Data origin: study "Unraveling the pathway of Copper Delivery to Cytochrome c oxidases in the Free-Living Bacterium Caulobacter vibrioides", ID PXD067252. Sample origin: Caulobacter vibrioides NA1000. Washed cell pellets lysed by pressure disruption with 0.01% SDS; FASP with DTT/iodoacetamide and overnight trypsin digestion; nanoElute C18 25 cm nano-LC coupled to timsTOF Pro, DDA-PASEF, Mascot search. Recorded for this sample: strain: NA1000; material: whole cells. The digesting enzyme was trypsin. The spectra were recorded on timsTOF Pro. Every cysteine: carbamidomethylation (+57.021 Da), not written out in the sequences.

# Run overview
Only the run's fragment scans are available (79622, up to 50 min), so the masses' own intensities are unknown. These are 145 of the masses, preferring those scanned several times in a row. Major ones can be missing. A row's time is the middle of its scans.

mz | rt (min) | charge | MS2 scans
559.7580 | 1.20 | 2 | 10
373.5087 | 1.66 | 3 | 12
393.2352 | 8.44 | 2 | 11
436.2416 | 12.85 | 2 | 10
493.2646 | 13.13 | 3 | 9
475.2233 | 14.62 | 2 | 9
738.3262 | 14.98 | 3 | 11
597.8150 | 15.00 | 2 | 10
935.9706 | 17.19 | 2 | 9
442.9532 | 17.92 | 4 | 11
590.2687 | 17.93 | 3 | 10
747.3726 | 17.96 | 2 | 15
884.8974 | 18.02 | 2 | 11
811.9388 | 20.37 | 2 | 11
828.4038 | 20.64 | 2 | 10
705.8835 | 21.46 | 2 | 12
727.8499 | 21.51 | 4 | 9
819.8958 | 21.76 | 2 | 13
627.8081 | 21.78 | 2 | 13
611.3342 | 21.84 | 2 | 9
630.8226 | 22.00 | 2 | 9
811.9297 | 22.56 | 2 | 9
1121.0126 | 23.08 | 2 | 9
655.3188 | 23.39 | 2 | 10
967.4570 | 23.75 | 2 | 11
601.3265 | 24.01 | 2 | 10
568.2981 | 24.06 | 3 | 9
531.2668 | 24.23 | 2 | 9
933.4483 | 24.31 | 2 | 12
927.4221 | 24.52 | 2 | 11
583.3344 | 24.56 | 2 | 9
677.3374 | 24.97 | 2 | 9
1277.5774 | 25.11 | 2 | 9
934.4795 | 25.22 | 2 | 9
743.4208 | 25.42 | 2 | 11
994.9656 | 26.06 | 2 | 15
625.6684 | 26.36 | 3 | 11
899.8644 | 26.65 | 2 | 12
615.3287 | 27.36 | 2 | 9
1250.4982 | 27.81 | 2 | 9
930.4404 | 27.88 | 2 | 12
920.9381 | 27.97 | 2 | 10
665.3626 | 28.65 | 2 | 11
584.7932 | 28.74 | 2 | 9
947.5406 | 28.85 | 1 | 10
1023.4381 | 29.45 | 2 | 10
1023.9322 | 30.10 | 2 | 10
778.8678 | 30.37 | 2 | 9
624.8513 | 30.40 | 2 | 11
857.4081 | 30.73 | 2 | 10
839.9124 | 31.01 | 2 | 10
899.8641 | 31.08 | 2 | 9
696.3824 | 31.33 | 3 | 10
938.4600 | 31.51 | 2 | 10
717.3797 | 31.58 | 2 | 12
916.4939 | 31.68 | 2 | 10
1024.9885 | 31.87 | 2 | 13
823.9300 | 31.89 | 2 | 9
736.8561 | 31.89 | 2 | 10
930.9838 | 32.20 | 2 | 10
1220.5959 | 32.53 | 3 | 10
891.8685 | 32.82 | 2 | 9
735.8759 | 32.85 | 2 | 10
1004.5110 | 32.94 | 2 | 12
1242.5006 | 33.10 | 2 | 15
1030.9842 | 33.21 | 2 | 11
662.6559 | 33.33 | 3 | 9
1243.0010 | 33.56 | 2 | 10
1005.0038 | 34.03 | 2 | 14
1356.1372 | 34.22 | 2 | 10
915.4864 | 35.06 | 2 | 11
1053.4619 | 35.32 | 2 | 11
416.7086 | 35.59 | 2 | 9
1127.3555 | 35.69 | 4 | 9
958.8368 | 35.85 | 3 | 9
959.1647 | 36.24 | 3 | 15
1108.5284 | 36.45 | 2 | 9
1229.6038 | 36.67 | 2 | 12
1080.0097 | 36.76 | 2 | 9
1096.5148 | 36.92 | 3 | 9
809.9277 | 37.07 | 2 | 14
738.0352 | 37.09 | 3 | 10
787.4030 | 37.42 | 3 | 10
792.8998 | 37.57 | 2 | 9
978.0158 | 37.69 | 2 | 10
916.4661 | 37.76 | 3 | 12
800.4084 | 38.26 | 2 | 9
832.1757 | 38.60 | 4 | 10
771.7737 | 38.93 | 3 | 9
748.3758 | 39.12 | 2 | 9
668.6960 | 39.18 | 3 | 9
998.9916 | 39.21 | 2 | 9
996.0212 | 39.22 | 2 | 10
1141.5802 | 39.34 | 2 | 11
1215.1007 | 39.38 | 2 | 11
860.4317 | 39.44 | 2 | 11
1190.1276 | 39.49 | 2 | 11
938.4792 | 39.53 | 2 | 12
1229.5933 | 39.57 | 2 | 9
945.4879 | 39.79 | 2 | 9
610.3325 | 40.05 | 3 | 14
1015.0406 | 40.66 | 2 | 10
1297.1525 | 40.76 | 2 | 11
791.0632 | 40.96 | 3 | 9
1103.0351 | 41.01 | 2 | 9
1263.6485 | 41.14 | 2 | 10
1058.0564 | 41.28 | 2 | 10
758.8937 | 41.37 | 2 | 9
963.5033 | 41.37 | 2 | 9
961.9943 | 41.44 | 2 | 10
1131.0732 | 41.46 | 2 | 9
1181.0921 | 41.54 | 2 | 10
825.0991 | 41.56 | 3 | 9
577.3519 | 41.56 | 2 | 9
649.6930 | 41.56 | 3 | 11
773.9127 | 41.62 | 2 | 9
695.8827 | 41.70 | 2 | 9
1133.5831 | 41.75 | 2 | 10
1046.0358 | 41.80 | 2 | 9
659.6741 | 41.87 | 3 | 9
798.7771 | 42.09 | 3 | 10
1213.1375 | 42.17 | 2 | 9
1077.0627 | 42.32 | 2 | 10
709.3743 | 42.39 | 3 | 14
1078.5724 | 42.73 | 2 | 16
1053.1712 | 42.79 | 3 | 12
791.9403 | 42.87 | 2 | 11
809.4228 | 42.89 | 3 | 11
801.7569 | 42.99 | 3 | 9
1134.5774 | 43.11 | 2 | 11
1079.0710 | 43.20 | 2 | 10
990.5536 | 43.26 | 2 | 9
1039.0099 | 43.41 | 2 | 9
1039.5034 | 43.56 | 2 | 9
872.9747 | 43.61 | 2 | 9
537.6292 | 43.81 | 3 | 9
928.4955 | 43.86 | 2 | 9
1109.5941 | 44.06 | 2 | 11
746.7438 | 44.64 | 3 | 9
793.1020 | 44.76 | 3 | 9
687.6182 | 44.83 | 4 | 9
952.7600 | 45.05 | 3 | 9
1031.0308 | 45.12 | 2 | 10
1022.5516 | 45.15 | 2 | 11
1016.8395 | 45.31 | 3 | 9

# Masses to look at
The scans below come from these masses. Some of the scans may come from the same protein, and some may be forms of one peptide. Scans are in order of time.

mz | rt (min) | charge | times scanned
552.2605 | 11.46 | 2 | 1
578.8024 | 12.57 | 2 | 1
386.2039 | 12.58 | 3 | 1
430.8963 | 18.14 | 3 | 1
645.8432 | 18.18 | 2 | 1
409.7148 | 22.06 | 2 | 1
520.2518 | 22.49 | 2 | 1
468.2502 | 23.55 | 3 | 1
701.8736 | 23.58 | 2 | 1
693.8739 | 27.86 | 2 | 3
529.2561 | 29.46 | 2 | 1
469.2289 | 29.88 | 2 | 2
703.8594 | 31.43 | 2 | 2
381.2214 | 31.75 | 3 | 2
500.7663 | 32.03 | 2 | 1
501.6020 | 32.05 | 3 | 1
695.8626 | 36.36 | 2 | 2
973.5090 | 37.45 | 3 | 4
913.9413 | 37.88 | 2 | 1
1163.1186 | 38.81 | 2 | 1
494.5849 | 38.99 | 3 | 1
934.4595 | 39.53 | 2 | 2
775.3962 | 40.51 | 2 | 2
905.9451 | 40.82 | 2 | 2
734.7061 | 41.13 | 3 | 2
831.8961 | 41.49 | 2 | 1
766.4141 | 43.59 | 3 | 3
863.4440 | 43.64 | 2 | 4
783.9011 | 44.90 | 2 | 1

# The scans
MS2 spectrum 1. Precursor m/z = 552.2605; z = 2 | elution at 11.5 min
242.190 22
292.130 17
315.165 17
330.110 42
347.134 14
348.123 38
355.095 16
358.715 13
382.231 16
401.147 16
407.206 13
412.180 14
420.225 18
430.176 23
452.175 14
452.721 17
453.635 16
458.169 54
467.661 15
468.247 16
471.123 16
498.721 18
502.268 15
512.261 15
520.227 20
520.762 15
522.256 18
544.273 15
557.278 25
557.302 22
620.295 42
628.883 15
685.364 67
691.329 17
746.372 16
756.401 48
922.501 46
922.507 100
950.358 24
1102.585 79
Candidates:
#1 EAM[+15.9949]AGAGPAQGK [90%]
Source protein: phosphoenolpyruvate--protein phosphotransferase (ptsP, A0A0H3C823)
Identified fragments: y6 (557.302), y8 +GA (685.364), y9 +A (756.401), b3 +EAM[+15.9949] (348.123), y3-NH3 (315.165), b3-H2O (330.110), b4-H2O (401.147), b5-CH4SO (412.180), b5-H2O (458.169)

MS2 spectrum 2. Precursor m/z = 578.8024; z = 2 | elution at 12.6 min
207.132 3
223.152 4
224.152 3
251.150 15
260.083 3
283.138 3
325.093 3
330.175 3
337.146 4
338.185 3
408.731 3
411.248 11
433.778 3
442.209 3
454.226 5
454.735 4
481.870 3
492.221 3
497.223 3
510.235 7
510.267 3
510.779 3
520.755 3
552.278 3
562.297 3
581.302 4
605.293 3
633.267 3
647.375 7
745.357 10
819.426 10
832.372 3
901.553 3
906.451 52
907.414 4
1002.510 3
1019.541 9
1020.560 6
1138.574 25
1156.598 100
Candidates:
#1 HLSGDVHHVR [99%]
Source protein: phosphoenolpyruvate--protein phosphotransferase (ptsP, A0A0H3C823)
Identified fragments: y3 +HVR (411.248), y5 +VH (647.375), y7 +GD (819.426), y8 +S (906.451), y9 +L (1019.541), y9 2+ (510.267), b2 +HL (251.150), b3 +S (338.185), b5 +GD (510.235), b8 2+ +VHH (442.209), y9-NH3 (1002.510), b5-H2O (492.221), a2 (223.152), prec (1156.598)

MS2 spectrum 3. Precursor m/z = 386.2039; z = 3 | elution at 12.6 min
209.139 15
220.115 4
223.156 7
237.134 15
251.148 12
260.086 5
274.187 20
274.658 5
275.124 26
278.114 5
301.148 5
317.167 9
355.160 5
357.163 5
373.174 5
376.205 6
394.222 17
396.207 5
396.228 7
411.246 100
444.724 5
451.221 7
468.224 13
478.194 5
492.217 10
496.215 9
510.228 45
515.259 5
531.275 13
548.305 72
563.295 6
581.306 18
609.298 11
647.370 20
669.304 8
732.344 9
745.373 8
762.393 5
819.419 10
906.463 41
Same neutral mass as scan 2, in a different charge state and at about the same time. The peaks in common include that scan's b2, b5, y3, y5, y7 and y8.
Candidates:
#1 HLSGDVHHVR [99%]
Source protein: phosphoenolpyruvate--protein phosphotransferase (ptsP, A0A0H3C823)
Identified fragments: y2 +VR (274.187), y3 +H (411.246), y4 +H (548.305), y4 2+ (274.658), y5 +V (647.370), y6 +D (762.393), y7 +G (819.419), y8 +S (906.463), b2 +HL (251.148), b5 +SGD (510.228), b6 +V (609.298), y3-NH3 (394.222), y4-NH3 (531.275), y6-NH3 (745.373), y8-H2O 2+ (444.724), b5-H2O (492.217), a2 (223.156), a6 (581.306), int VH-CO (209.139), int VH (237.134), int SGD (260.086), int HH (275.124)

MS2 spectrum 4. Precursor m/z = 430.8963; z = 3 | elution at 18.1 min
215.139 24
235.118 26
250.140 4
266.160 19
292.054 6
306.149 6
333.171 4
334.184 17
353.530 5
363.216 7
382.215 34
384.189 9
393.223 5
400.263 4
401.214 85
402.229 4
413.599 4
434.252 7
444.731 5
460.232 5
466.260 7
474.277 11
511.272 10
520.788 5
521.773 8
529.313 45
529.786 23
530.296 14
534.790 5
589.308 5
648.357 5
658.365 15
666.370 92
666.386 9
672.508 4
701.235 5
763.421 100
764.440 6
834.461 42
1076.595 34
Candidates:
#1 DVELAPHKPER [99%]
Source protein: phosphoenolpyruvate--protein phosphotransferase (ptsP, A0A0H3C823)
Identified fragments: y3 +PER (401.214), y4 +K (529.313), y5 +H (666.370), y6 +P (763.421), y6 2+ (382.215), y7 +A (834.461), y8 2+ +L (474.277), y9 +E (1076.595), y3-NH3 (384.189), y5-H2O (648.357), y9-H2O 2+ (529.786), int PH (235.118), int HK (266.160), int PHK (363.216), int APHK (434.252), int PHKPE (589.308)

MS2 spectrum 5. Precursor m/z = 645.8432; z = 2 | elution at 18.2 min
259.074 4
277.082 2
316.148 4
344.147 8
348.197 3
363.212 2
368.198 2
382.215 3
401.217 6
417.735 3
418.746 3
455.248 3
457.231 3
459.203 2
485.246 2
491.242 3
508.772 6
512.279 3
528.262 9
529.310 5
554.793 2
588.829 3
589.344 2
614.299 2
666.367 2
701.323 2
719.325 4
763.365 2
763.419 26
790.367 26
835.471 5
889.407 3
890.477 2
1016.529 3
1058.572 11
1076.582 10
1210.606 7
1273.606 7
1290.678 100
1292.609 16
Same neutral mass as scan 4, at another charge and at about the same time. Shared peaks include scan 4's y3, y4, y5, y6, y6 2+ and y9.
Candidates:
#1 DVELAPHKPER [99%]
Source protein: phosphoenolpyruvate--protein phosphotransferase (ptsP, A0A0H3C823)
Identified fragments: y3 +PER (401.217), y4 +K (529.310), y5 +H (666.367), y6 +P (763.419), y6 2+ (382.215), y7 2+ +A (417.735), y9 +EL (1076.582), b3 +DVE (344.147), b4 +L (457.231), b5 +A (528.262), b8 +PHK (890.477), y4-NH3 (512.279), y9-H2O (1058.572), a3 (316.148), prec (1290.678), int PHK (363.212)

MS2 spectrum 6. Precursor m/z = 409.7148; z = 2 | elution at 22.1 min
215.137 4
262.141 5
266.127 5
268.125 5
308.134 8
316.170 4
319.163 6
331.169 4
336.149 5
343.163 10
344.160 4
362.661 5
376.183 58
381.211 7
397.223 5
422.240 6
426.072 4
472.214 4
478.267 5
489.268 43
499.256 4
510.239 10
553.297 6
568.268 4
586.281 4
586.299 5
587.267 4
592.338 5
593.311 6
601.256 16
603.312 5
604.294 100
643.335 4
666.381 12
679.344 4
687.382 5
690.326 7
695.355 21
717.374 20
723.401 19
Candidates:
#1 TLDLGGDK [99%]
Source protein: phosphoenolpyruvate--protein phosphotransferase (ptsP, A0A0H3C823)
Identified fragments: y2 +DK (262.141), y3 +G (319.163), y4 +G (376.183), y5 +L (489.268), y6 +D (604.294), y7 +L (717.374), b2 +TL (215.137), y6-H2O (586.281), y6-NH3 (587.267), int DLGG (343.163)

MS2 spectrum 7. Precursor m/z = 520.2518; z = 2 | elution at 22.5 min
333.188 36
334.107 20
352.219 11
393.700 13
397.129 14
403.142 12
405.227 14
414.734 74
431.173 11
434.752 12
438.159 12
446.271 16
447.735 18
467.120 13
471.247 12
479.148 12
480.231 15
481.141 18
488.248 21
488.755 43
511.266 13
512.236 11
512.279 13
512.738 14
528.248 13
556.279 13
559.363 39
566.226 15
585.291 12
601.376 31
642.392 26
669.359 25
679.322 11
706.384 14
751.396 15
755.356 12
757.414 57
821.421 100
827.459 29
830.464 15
Candidates:
#1 AM[+15.9949]DM[+15.9949]ILTGR [99%]
Source protein: enoyl-CoA hydratase (CCNA_00006, A0A0H3C490)
Identified fragments: y3 +TGR (333.188), y4 +L (446.271), y5 +I (559.363), y6 +M[+15.9949] (706.384), y7 +D (821.421), b3 +AM[+15.9949]D (334.107), b4 +M[+15.9949] (481.141), y6-CH4SO (642.392), y7-CH4SO (757.414), prec-CH4SO 2+ (488.248)

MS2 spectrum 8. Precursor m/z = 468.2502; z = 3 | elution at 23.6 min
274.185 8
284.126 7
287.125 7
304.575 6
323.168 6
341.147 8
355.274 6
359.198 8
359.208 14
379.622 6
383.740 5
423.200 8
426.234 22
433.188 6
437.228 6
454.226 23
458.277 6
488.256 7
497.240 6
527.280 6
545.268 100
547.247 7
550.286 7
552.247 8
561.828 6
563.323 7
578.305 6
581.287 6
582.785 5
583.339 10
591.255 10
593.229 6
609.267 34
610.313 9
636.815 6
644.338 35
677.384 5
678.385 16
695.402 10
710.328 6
Candidates:
#1 LKPGEGLVGETM[+15.9949]R [90%]
Source protein: phosphoenolpyruvate--protein phosphotransferase (ptsP, A0A0H3C823)
Identified fragments: y3 +TM[+15.9949]R (423.200), y4 +E (552.247), y5 +G (609.267), y11 2+ (581.287), b7 (695.402), y5-CH4SO (545.268), y5-H2O (591.255), y6-CH4SO (644.338), y12-NH3 2+ (636.815), b7-NH3 (678.385), int PGE (284.126), int PGEG (341.147)

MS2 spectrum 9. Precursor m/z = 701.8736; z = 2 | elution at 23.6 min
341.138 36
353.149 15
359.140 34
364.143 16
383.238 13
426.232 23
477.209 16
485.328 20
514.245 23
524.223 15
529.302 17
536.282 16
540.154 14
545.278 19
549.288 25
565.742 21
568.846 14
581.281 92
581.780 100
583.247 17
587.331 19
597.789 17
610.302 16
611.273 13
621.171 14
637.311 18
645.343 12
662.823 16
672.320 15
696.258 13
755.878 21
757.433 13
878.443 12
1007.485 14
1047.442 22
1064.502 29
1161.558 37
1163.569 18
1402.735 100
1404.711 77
Candidates:
#1 LKPGEGLVGETM[+15.9949]R [90%]
Source protein: phosphoenolpyruvate--protein phosphotransferase (ptsP, A0A0H3C823)
Identified fragments: y8 (878.443), y9 +E (1007.485), y10 +G (1064.502), y11 +P (1161.558), y11 2+ (581.281), prec (1402.735), y11 2+ iso1 (581.780)

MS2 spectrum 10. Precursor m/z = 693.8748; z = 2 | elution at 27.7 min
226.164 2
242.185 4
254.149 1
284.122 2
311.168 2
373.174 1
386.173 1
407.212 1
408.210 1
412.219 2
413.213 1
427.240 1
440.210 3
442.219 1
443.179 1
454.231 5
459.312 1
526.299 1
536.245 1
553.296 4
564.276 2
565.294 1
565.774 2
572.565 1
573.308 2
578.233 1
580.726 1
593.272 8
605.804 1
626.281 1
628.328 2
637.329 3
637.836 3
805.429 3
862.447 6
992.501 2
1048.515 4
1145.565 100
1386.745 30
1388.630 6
Against scan 8, the neutral mass is about 15.99 Da lighter. Shifted by that mass: scan 8's y3 to 407.212, y4 to 536.245, y5 to 593.272.
Candidates:
#1 LKPGEGLVGETMR [99%]
Source protein: phosphoenolpyruvate--protein phosphotransferase (ptsP, A0A0H3C823)
Identified fragments: y3 +TMR (407.212), y4 +E (536.245), y5 +G (593.272), y7 +LV (805.429), y8 +G (862.447), y10 +GE (1048.515), y11 +P (1145.565), y12 2+ +K (637.329), b2 +LK (242.185), y11-H2O 2+ (564.276), y12-H2O 2+ (628.328), b6-NH3 (565.294), prec (1386.745), int PGE (284.122), int KPGE (412.219), int PGEGL (454.231), int PGEGLV (553.296), y12 2+ iso1 (637.836)

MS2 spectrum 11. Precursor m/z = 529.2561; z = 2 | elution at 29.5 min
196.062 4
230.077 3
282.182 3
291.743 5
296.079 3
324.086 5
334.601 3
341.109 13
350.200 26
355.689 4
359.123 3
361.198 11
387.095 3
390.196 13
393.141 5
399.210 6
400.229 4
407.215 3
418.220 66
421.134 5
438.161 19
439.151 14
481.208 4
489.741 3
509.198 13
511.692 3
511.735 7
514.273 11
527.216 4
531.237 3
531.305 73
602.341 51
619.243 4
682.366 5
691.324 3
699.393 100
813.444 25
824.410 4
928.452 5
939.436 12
Candidates:
#1 EDNPALGWR [99%]
Source protein: phosphoenolpyruvate--protein phosphotransferase (ptsP, A0A0H3C823)
Identified fragments: y2 +WR (361.198), y3 +G (418.220), y4 +L (531.305), y5 +A (602.341), y6 +P (699.393), y6 2+ (350.200), y7 +N (813.444), b3 +EDN (359.123), b5 +PA (527.216), y4-NH3 (514.273), y6-NH3 (682.366), b3-H2O (341.109), b4-H2O (438.161), b4-NH3 (439.151), b5-H2O (509.198), int DN (230.077), int PAL (282.182)

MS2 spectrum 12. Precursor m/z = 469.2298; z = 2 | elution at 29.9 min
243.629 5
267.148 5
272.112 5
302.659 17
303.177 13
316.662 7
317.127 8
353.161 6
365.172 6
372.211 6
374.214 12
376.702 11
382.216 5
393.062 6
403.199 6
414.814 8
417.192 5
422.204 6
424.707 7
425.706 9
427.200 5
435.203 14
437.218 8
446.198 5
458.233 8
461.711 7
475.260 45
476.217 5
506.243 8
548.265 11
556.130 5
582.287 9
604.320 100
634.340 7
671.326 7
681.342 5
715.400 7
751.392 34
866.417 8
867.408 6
Candidates:
#1 ADFFT[-18.0106]AGAR [40%]
Source protein: enoyl-CoA hydratase (CCNA_00006, A0A0H3C490), if the peptide is right
Identified fragments: y3 +GAR (303.177), y4 +A (374.214), y6 +FT[-18.0106] (604.320), y6 2+ (302.659), y7 +F (751.392), y8 +D (866.417), y8-H2O 2+ (424.707)

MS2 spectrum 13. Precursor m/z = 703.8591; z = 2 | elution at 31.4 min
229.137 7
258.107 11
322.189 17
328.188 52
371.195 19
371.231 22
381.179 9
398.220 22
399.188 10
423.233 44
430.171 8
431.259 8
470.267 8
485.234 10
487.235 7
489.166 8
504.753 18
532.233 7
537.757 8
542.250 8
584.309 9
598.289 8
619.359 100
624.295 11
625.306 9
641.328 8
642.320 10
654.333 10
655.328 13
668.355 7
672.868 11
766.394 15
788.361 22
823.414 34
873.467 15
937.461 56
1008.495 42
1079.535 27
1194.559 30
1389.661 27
Candidates:
#1 VLDAANGM[+15.9949]PVTFR [99%]
Source protein: phosphoenolpyruvate--protein phosphotransferase (ptsP, A0A0H3C823)
Identified fragments: y2 +FR (322.189), y3 +T (423.233), y5 +PV (619.359), y6 +M[+15.9949] (766.394), y7 +G (823.414), y8 +N (937.461), y9 +A (1008.495), y9 2+ (504.753), y10 +A (1079.535), y11 +D (1194.559), y12 2+ +L (654.333), b3 +VLD (328.188), b5 +AA (470.267), b6 +N (584.309), b7 +G (641.328), b8 +M[+15.9949] (788.361), y8-CH4SO (873.467), b7-NH3 (624.295), int DAA (258.107), int LDAA (371.195)

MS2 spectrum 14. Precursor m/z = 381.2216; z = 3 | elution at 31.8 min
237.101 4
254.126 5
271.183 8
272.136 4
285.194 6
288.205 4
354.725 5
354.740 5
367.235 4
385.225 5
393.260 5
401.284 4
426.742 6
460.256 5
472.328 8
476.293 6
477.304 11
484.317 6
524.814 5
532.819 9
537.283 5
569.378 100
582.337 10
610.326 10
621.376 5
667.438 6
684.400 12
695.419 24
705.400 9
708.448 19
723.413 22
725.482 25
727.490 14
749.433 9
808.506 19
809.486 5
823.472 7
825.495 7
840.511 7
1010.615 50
Candidates:
#1 MGLDRPALLR [99%]
Source protein: phosphoenolpyruvate--protein phosphotransferase (ptsP, A0A0H3C823)
Identified fragments: y2 +LR (288.205), y4 +AL (472.328), y5 +P (569.378), y5 2+ (285.194), y6 +R (725.482), y7 +D (840.511), y8 2+ +L (477.304), y9 +G (1010.615), y6-NH3 (708.448), int DR (272.136), int LDR (385.225)

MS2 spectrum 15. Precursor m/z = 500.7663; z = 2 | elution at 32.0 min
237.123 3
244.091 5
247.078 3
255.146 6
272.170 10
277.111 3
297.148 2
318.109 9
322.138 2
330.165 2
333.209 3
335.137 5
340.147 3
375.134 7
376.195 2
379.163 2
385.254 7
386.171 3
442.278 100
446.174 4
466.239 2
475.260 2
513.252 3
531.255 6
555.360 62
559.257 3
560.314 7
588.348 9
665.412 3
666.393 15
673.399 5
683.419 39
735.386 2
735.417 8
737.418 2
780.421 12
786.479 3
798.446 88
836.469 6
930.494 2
Candidates:
#1 AMDQLGLPR [99%]
Source protein: Glutamine-dependent NAD(+) synthetase (nadE, A0A0H3CE54)
Identified fragments: y2 +PR (272.170), y3 +L (385.254), y4 +G (442.278), y5 +L (555.360), y6 +Q (683.419), y7 +D (798.446), b3 +AMD (318.109), b4 +Q (446.174), b5 +L (559.257), y2-NH3 (255.146), y6-NH3 (666.393), y7-H2O (780.421), a5 (531.255), int DQ (244.091), int MDQ (375.134)
Further peaks fit a co-eluting peptide: YTFLVSNR, charge 2, m/z 500.27; its peaks: y3 (376.195), y4 (475.260), y5 (588.348), y6 (735.417)

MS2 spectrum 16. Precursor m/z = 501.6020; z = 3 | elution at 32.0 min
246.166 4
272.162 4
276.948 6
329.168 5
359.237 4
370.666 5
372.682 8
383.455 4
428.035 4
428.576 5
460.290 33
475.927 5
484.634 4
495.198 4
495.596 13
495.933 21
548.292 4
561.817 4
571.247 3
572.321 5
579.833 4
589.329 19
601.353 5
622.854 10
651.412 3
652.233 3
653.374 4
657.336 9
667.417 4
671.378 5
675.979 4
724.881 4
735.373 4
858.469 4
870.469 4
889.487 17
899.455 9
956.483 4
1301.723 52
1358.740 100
Candidates:
#1 GSGGSLRGEIETLAR [90%]
Source protein: phosphoenolpyruvate--protein phosphotransferase (ptsP, A0A0H3C823)
Identified fragments: y3 +LAR (359.237), y4 +T (460.290), y5 +E (589.329), y11 2+ (622.854), y12 +G (1301.723), y13 +G (1358.740), y8-H2O (870.469), prec-H2O 3+ (495.596), prec-NH3 3+ (495.933)

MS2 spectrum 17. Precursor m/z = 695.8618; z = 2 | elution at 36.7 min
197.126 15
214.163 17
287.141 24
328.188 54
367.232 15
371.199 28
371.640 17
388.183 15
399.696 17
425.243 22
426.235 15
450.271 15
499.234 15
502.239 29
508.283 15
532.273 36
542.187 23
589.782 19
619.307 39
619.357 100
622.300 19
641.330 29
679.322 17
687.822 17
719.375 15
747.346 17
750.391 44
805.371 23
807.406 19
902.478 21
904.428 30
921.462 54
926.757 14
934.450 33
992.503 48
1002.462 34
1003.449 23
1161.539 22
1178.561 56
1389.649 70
Relative to scan 13, the neutral mass is about 15.99 Da lighter. The peaks in common include scan 13's b3, b7 and y5. Moved by the same mass: scan 13's y6 to 750.391, y7 to 807.406, y8 to 921.462, y9 to 992.503, y11 to 1178.561.
Candidates:
#1 VLDAANGMPVTFR [99%]
Source protein: phosphoenolpyruvate--protein phosphotransferase (ptsP, A0A0H3C823)
Identified fragments: y5 (619.357), y6 +M (750.391), y7 +G (807.406), y8 +N (921.462), y9 +A (992.503), y10 2+ +A (532.273), y11 +D (1178.561), y11 2+ (589.782), b3 +VLD (328.188), b7 (641.330), y8-NH3 (904.428), y11-NH3 (1161.539)

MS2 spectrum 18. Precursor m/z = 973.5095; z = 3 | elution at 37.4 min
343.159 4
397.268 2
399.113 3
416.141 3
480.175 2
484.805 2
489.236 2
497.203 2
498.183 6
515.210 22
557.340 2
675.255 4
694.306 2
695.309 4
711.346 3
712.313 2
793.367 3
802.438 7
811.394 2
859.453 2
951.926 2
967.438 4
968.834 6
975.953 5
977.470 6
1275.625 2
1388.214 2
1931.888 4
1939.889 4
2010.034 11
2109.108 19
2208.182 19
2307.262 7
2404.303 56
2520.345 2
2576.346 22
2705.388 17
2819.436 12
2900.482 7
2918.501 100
Candidates:
#1 VNEGDPVVVDAETQEAWLRPRPDVVK [90%]
Source protein: phosphoenolpyruvate--protein phosphotransferase (ptsP, A0A0H3C823)
Identified fragments: y17 (2010.034), y18 +V (2109.108), y19 +V (2208.182), y20 +V (2307.262), y21 +P (2404.303), y23 +GD (2576.346), y23 3+ (859.453), y24 +E (2705.388), y25 +N (2819.436), b3 +VNE (343.159), b5 +GD (515.210), b5-H2O (497.203), b5-NH3 (498.183), b7-NH3 (694.306), b8-NH3 (793.367), prec (2918.501), int NEGD (416.141)

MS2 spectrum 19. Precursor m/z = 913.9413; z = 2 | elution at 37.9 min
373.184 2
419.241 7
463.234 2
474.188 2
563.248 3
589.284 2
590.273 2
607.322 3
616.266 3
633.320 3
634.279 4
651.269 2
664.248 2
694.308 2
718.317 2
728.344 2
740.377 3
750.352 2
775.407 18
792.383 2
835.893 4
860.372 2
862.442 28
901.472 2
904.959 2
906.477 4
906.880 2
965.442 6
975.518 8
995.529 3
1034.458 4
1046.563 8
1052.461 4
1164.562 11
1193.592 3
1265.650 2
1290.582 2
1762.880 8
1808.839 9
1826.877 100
Candidates:
#1 VGSFGDAM[+15.9949]ALSPASTPFR [99%]
Source protein: Glutamine-dependent NAD(+) synthetase (nadE, A0A0H3CE54)
Identified fragments: y3 +PFR (419.241), y5 +ST (607.322), y7 +PA (775.407), y8 +S (862.442), y9 +L (975.518), y10 +A (1046.563), y11 +M[+15.9949] (1193.592), y15 2+ (792.383), y16 2+ +S (835.893), b6 (563.248), b7 +A (634.279), b10 +M[+15.9949]AL (965.442), b11 +S (1052.461), b4-H2O (373.184), b7-H2O (616.266), b11-H2O (1034.458), prec (1826.877)

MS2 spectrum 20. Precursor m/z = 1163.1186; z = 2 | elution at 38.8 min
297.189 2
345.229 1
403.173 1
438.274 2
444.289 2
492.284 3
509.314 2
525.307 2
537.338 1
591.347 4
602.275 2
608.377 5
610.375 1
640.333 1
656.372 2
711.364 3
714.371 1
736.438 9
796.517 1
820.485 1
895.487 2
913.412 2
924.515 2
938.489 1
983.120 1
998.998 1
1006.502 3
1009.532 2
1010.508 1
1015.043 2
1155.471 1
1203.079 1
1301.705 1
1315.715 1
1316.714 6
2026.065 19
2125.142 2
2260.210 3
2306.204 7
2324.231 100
Candidates:
#1 QAVPLVQSDAPLVGTGM[+15.9949]EAVVAR at M+1 [90%]
Source protein: DNA-directed RNA polymerase subunit beta (rpoB, B8GZW7)
Identified fragments: y3 +VAR (345.229), y4 +V (444.289), y10 (1006.502), y13 +PLV (1315.715), y20 (2026.065), y21 +V (2125.142), b5 (509.314), b6 +V (608.377), b7 +Q (736.438), b9 +SD (938.489), b10 +A (1009.532), b5-NH3 (492.284), b6-NH3 (591.347), b13-NH3 (1301.705), prec (2324.231), int PLVQ (438.274), int PLVQS (525.307), int PLVQSD (640.333), y13 iso1 (1316.714)

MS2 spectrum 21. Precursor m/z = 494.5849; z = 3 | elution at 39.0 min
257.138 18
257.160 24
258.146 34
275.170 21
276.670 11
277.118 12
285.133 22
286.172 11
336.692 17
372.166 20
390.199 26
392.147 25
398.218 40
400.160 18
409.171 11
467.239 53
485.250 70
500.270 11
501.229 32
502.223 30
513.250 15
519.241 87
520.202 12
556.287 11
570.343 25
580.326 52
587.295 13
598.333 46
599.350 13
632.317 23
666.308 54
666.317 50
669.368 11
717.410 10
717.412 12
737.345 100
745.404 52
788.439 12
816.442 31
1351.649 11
Candidates:
#1 LFHSLFAFEDQK [99%]
Source protein: enoyl-CoA hydratase (CCNA_00006, A0A0H3C490)
Identified fragments: y2 +QK (275.170), y3 +D (390.199), y4 +E (519.241), y5 +F (666.308), y6 +A (737.345), b3 +LFH (398.218), b4 +S (485.250), b5 +L (598.333), b6 +F (745.404), b7 +A (816.442), y2-H2O (257.160), y2-NH3 (258.146), y4-H2O (501.229), b4-H2O (467.239), b5-H2O (580.326), a5 (570.343), a6 (717.410), int FH-CO (257.138), int FE (277.118), int FH (285.133), int FHS (372.166), int FED (392.147), int FEDQ (520.202)

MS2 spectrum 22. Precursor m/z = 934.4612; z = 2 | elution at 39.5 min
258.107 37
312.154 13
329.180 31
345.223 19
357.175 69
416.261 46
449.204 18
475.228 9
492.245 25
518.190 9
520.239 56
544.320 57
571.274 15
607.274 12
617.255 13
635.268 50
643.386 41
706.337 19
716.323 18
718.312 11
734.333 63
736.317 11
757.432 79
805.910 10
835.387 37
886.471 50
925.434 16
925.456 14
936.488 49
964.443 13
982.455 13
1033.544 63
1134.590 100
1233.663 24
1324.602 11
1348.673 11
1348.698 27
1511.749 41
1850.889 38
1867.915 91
Candidates:
#1 GEAVYDVTFENVQAGLR [99%]
Source protein: Glutamine-dependent NAD(+) synthetase (nadE, A0A0H3CE54)
Identified fragments: y3 +GLR (345.223), y4 +A (416.261), y5 +Q (544.320), y6 +V (643.386), y7 +N (757.432), y8 +E (886.471), y9 +F (1033.544), y10 +T (1134.590), y11 +V (1233.663), y12 +D (1348.673), y13 +Y (1511.749), y14 2+ +V (805.910), b3 +GEA (258.107), b4 +V (357.175), b5 +Y (520.239), b6 +D (635.268), b7 +V (734.333), b8 +T (835.387), b9 +F (982.455), b12 +ENV (1324.602), b6-H2O (617.255), b7-H2O (716.323), b9-H2O (964.443), a4 (329.180), a5 (492.245), a6 (607.274), a7 (706.337), prec-H2O 2+ (925.456), prec (1867.915), int AVYD (449.204)

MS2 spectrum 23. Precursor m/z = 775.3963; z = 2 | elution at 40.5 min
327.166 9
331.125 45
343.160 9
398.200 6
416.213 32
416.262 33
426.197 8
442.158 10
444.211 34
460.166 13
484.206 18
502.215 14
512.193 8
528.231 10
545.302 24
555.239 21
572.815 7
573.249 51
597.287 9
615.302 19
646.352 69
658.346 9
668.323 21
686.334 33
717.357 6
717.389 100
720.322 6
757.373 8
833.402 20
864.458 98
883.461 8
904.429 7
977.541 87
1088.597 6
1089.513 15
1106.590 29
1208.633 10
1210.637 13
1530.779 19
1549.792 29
Candidates:
#1 ASGDLELFATEGLAR [99%]
Source protein: phosphoenolpyruvate--protein phosphotransferase (ptsP, A0A0H3C823)
Identified fragments: y4 (416.262), y5 +E (545.302), y6 +T (646.352), y7 +A (717.389), y8 +F (864.458), y9 +L (977.541), y10 +E (1106.590), b4 (331.125), b5 +L (444.211), b6 +E (573.249), b7 +L (686.334), b8 +F (833.402), b9 +A (904.429), b5-H2O (426.197), b6-H2O (555.239), b7-H2O (668.323), a5 (416.213), prec (1549.792)

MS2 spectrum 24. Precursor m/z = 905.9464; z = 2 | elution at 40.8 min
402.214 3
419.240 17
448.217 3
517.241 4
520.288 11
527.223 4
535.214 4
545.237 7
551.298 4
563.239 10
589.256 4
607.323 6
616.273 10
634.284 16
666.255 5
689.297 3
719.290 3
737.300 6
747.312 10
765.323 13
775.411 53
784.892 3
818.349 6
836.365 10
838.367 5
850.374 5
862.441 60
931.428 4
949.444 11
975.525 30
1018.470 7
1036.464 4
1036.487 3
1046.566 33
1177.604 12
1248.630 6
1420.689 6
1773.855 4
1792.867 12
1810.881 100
Compared with scan 19, the neutral mass is about 15.99 Da lighter. The peaks in common include scan 19's b7, y3, y5, y7, y8, y9 and y10. Shifted by that mass: scan 19's b10 to 949.444, b11 to 1036.487, y11 to 1177.604.
Candidates:
#1 VGSFGDAMALSPASTPFR [99%]
Source protein: Glutamine-dependent NAD(+) synthetase (nadE, A0A0H3CE54)
Identified fragments: y3 +PFR (419.240), y4 +T (520.288), y5 +S (607.323), y7 +PA (775.411), y8 +S (862.441), y9 +L (975.525), y10 +A (1046.566), y11 +M (1177.604), y14 +GDA (1420.689), b5 (448.217), b7 +DA (634.284), b8 +M (765.323), b9 +A (836.365), b10 +L (949.444), b11 +S (1036.487), y3-NH3 (402.214), b6-H2O (545.237), b7-H2O (616.273), b8-H2O (747.312), b9-H2O (818.349), b10-H2O (931.428), b11-H2O (1018.470), prec (1810.881)

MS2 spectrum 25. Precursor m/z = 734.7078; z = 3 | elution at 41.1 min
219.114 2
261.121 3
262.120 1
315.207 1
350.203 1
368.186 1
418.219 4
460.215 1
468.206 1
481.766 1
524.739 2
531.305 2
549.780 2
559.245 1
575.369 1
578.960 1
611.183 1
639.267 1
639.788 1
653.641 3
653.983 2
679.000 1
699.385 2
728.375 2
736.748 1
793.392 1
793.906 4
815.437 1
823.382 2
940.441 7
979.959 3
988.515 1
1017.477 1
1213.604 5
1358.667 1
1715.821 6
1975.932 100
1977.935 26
Compared with scan 11, this peptide measures about 1144.60 Da heavier. Recurring here: that scan's y3, y4, y6 and y6 2+.
Candidates:
#1 LLPYMELEREDNPALGWR [90%]
Source protein: phosphoenolpyruvate--protein phosphotransferase (ptsP, A0A0H3C823)
Identified fragments: y3 +GWR (418.219), y4 +L (531.305), y6 +PA (699.385), y6 2+ (350.203), y10 (1213.604), y12 2+ +LE (728.375), y14 +ME (1715.821), y16 +PY (1975.932), y16-NH3 2+ (979.959)

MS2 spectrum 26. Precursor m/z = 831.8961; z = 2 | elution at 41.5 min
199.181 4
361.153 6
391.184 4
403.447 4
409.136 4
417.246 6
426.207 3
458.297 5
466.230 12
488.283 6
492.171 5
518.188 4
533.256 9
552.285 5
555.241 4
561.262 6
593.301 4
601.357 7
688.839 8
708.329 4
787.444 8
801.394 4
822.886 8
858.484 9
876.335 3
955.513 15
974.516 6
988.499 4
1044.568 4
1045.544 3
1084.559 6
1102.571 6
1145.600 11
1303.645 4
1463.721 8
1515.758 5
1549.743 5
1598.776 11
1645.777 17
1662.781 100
Candidates:
#1 M[+15.9949]PSDATADAWLAELR [99%]
Source protein: Glutamine-dependent NAD(+) synthetase (nadE, A0A0H3CE54)
Identified fragments: y3 +ELR (417.246), y4 +A (488.283), y5 +L (601.357), y6 +W (787.444), y7 +A (858.484), y9 +AD (1044.568), y10 +T (1145.600), y14 (1515.758), b5 (518.188), b9 (876.335), y8-H2O (955.513), b6-CH4SO (555.241), prec-H2O 2+ (822.886), prec (1662.781)

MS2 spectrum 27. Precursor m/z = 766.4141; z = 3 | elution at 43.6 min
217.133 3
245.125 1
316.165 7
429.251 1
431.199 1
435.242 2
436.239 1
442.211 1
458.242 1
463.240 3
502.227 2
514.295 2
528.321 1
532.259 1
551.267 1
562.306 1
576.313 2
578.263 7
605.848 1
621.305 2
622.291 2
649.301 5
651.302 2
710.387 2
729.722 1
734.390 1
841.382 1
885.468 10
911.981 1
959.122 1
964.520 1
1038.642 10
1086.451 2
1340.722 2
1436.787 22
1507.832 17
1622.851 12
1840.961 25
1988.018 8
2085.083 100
Candidates:
#1 IVPFAFDAPEGDLALARPIER [99%]
Source protein: Glutamine-dependent NAD(+) synthetase (nadE, A0A0H3CE54)
Identified fragments: y4 (514.295), y9 (1038.642), y11 2+ +GD (605.848), y13 +PE (1436.787), y14 +A (1507.832), y15 +D (1622.851), y16 2+ +F (885.468), y17 +A (1840.961), y18 +F (1988.018), y19 +P (2085.083), b5 (528.321), y13-NH3 2+ (710.387), y17-H2O 2+ (911.981), int PFA (316.165), int PFAFD (578.263), int PFAFDA (649.301)

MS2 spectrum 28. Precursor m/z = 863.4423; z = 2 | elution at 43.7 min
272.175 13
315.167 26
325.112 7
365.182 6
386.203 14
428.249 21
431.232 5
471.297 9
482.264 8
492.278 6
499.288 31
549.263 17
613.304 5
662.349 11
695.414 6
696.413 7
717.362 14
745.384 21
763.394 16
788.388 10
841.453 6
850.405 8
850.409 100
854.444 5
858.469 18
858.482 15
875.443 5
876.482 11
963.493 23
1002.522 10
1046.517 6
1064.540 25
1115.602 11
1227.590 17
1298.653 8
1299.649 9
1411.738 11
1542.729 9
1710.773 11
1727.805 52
Candidates:
#1 SNILAYTLPGFATSDR [90%]
Source protein: Glutamine-dependent NAD(+) synthetase (nadE, A0A0H3CE54)
Identified fragments: y5 (549.263), y8 +PGF (850.405), y9 +L (963.493), y10 +T (1064.540), y11 +Y (1227.590), y12 +A (1298.653), y13 +L (1411.738), b3 +SNI (315.167), b4 +L (428.249), b5 +A (499.288), b6 +Y (662.349), b7 +T (763.394), b8 +L (876.482), y10-H2O (1046.517), b5-NH3 (482.264), b7-H2O (745.384), b8-H2O (858.469), prec-H2O 2+ (854.444), y12 iso1 (1299.649)

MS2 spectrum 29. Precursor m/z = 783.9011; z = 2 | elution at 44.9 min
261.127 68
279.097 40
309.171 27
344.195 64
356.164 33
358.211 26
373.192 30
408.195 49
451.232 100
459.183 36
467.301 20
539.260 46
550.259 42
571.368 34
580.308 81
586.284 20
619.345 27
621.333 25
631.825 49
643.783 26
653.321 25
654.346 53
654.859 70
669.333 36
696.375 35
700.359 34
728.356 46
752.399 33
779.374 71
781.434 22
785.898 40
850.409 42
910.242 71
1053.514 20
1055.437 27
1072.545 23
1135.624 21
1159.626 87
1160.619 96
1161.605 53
Candidates:
#1 IM[+15.9949]FPLVANVDEFR [90%]
Source protein: phosphoenolpyruvate--protein phosphotransferase (ptsP, A0A0H3C823)
Identified fragments: y3 +EFR (451.232), y6 +NVD (779.374), y7 +A (850.409), y10 +PLV (1159.626), y10 2+ (580.308), b2 +IM[+15.9949] (261.127), b3 +F (408.195), int FPL (358.211)

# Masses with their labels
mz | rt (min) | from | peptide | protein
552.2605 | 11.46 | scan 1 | EAM[+15.9949]AGAGPAQGK | ptsP
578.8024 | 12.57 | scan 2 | HLSGDVHHVR | ptsP
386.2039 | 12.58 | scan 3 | HLSGDVHHVR | ptsP
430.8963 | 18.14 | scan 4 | DVELAPHKPER | ptsP
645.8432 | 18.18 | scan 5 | DVELAPHKPER | ptsP
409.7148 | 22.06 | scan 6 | TLDLGGDK | ptsP
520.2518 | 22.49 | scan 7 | AM[+15.9949]DM[+15.9949]ILTGR | enoyl-CoA hydratase (A0A0H3C490)
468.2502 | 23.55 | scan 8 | LKPGEGLVGETM[+15.9949]R | ptsP
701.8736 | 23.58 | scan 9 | LKPGEGLVGETM[+15.9949]R | ptsP
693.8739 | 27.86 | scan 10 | LKPGEGLVGETMR | ptsP
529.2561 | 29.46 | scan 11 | EDNPALGWR | ptsP
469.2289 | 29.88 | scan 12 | ADFFT[-18.0106]AGAR (only a guess) | enoyl-CoA hydratase (A0A0H3C490), if the peptide is right
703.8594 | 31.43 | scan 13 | VLDAANGM[+15.9949]PVTFR | ptsP
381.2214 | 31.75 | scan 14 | MGLDRPALLR | ptsP
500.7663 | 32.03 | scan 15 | AMDQLGLPR | nadE
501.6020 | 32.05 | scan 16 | GSGGSLRGEIETLAR | ptsP
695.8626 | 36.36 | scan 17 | VLDAANGMPVTFR | ptsP
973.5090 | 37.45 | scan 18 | VNEGDPVVVDAETQEAWLRPRPDVVK | ptsP
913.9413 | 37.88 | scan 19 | VGSFGDAM[+15.9949]ALSPASTPFR | nadE
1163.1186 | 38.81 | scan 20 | QAVPLVQSDAPLVGTGM[+15.9949]EAVVAR at M+1 | rpoB
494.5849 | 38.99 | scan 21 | LFHSLFAFEDQK | enoyl-CoA hydratase (A0A0H3C490)
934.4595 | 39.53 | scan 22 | GEAVYDVTFENVQAGLR | nadE
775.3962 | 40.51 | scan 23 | ASGDLELFATEGLAR | ptsP
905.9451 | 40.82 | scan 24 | VGSFGDAMALSPASTPFR | nadE
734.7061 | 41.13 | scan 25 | LLPYMELEREDNPALGWR | ptsP
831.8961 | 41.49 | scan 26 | M[+15.9949]PSDATADAWLAELR | nadE
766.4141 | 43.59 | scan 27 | IVPFAFDAPEGDLALARPIER | nadE
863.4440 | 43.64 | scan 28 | SNILAYTLPGFATSDR | nadE
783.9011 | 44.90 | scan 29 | IM[+15.9949]FPLVANVDEFR | ptsP

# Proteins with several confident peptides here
- Scans 1, 2, 3, 4, 5, 6, 8, 9, 10, 11, 13, 14, 16, 17, 18, 23, 25 and 29: 13 peptides of phosphoenolpyruvate--protein phosphotransferase (ptsP, A0A0H3C823). These scans cover residues 20-31, 55-69, 77-89, 176-186, 320-329, 391-416, 499-537, 541-550, 567-579 and 734-748 of its 754 residues.
- Scans 7 and 21: 2 peptides of enoyl-CoA hydratase (CCNA_00006, A0A0H3C490). These scans cover residues 160-168 and 234-245 of its 262 residues. Scan 12 may belong here too.
- Scans 15, 19, 22, 24, 26, 27 and 28: 6 peptides of Glutamine-dependent NAD(+) synthetase (nadE, A0A0H3CE54). These scans cover residues 290-328, 386-410, 449-465 and 659-673 of its 678 residues.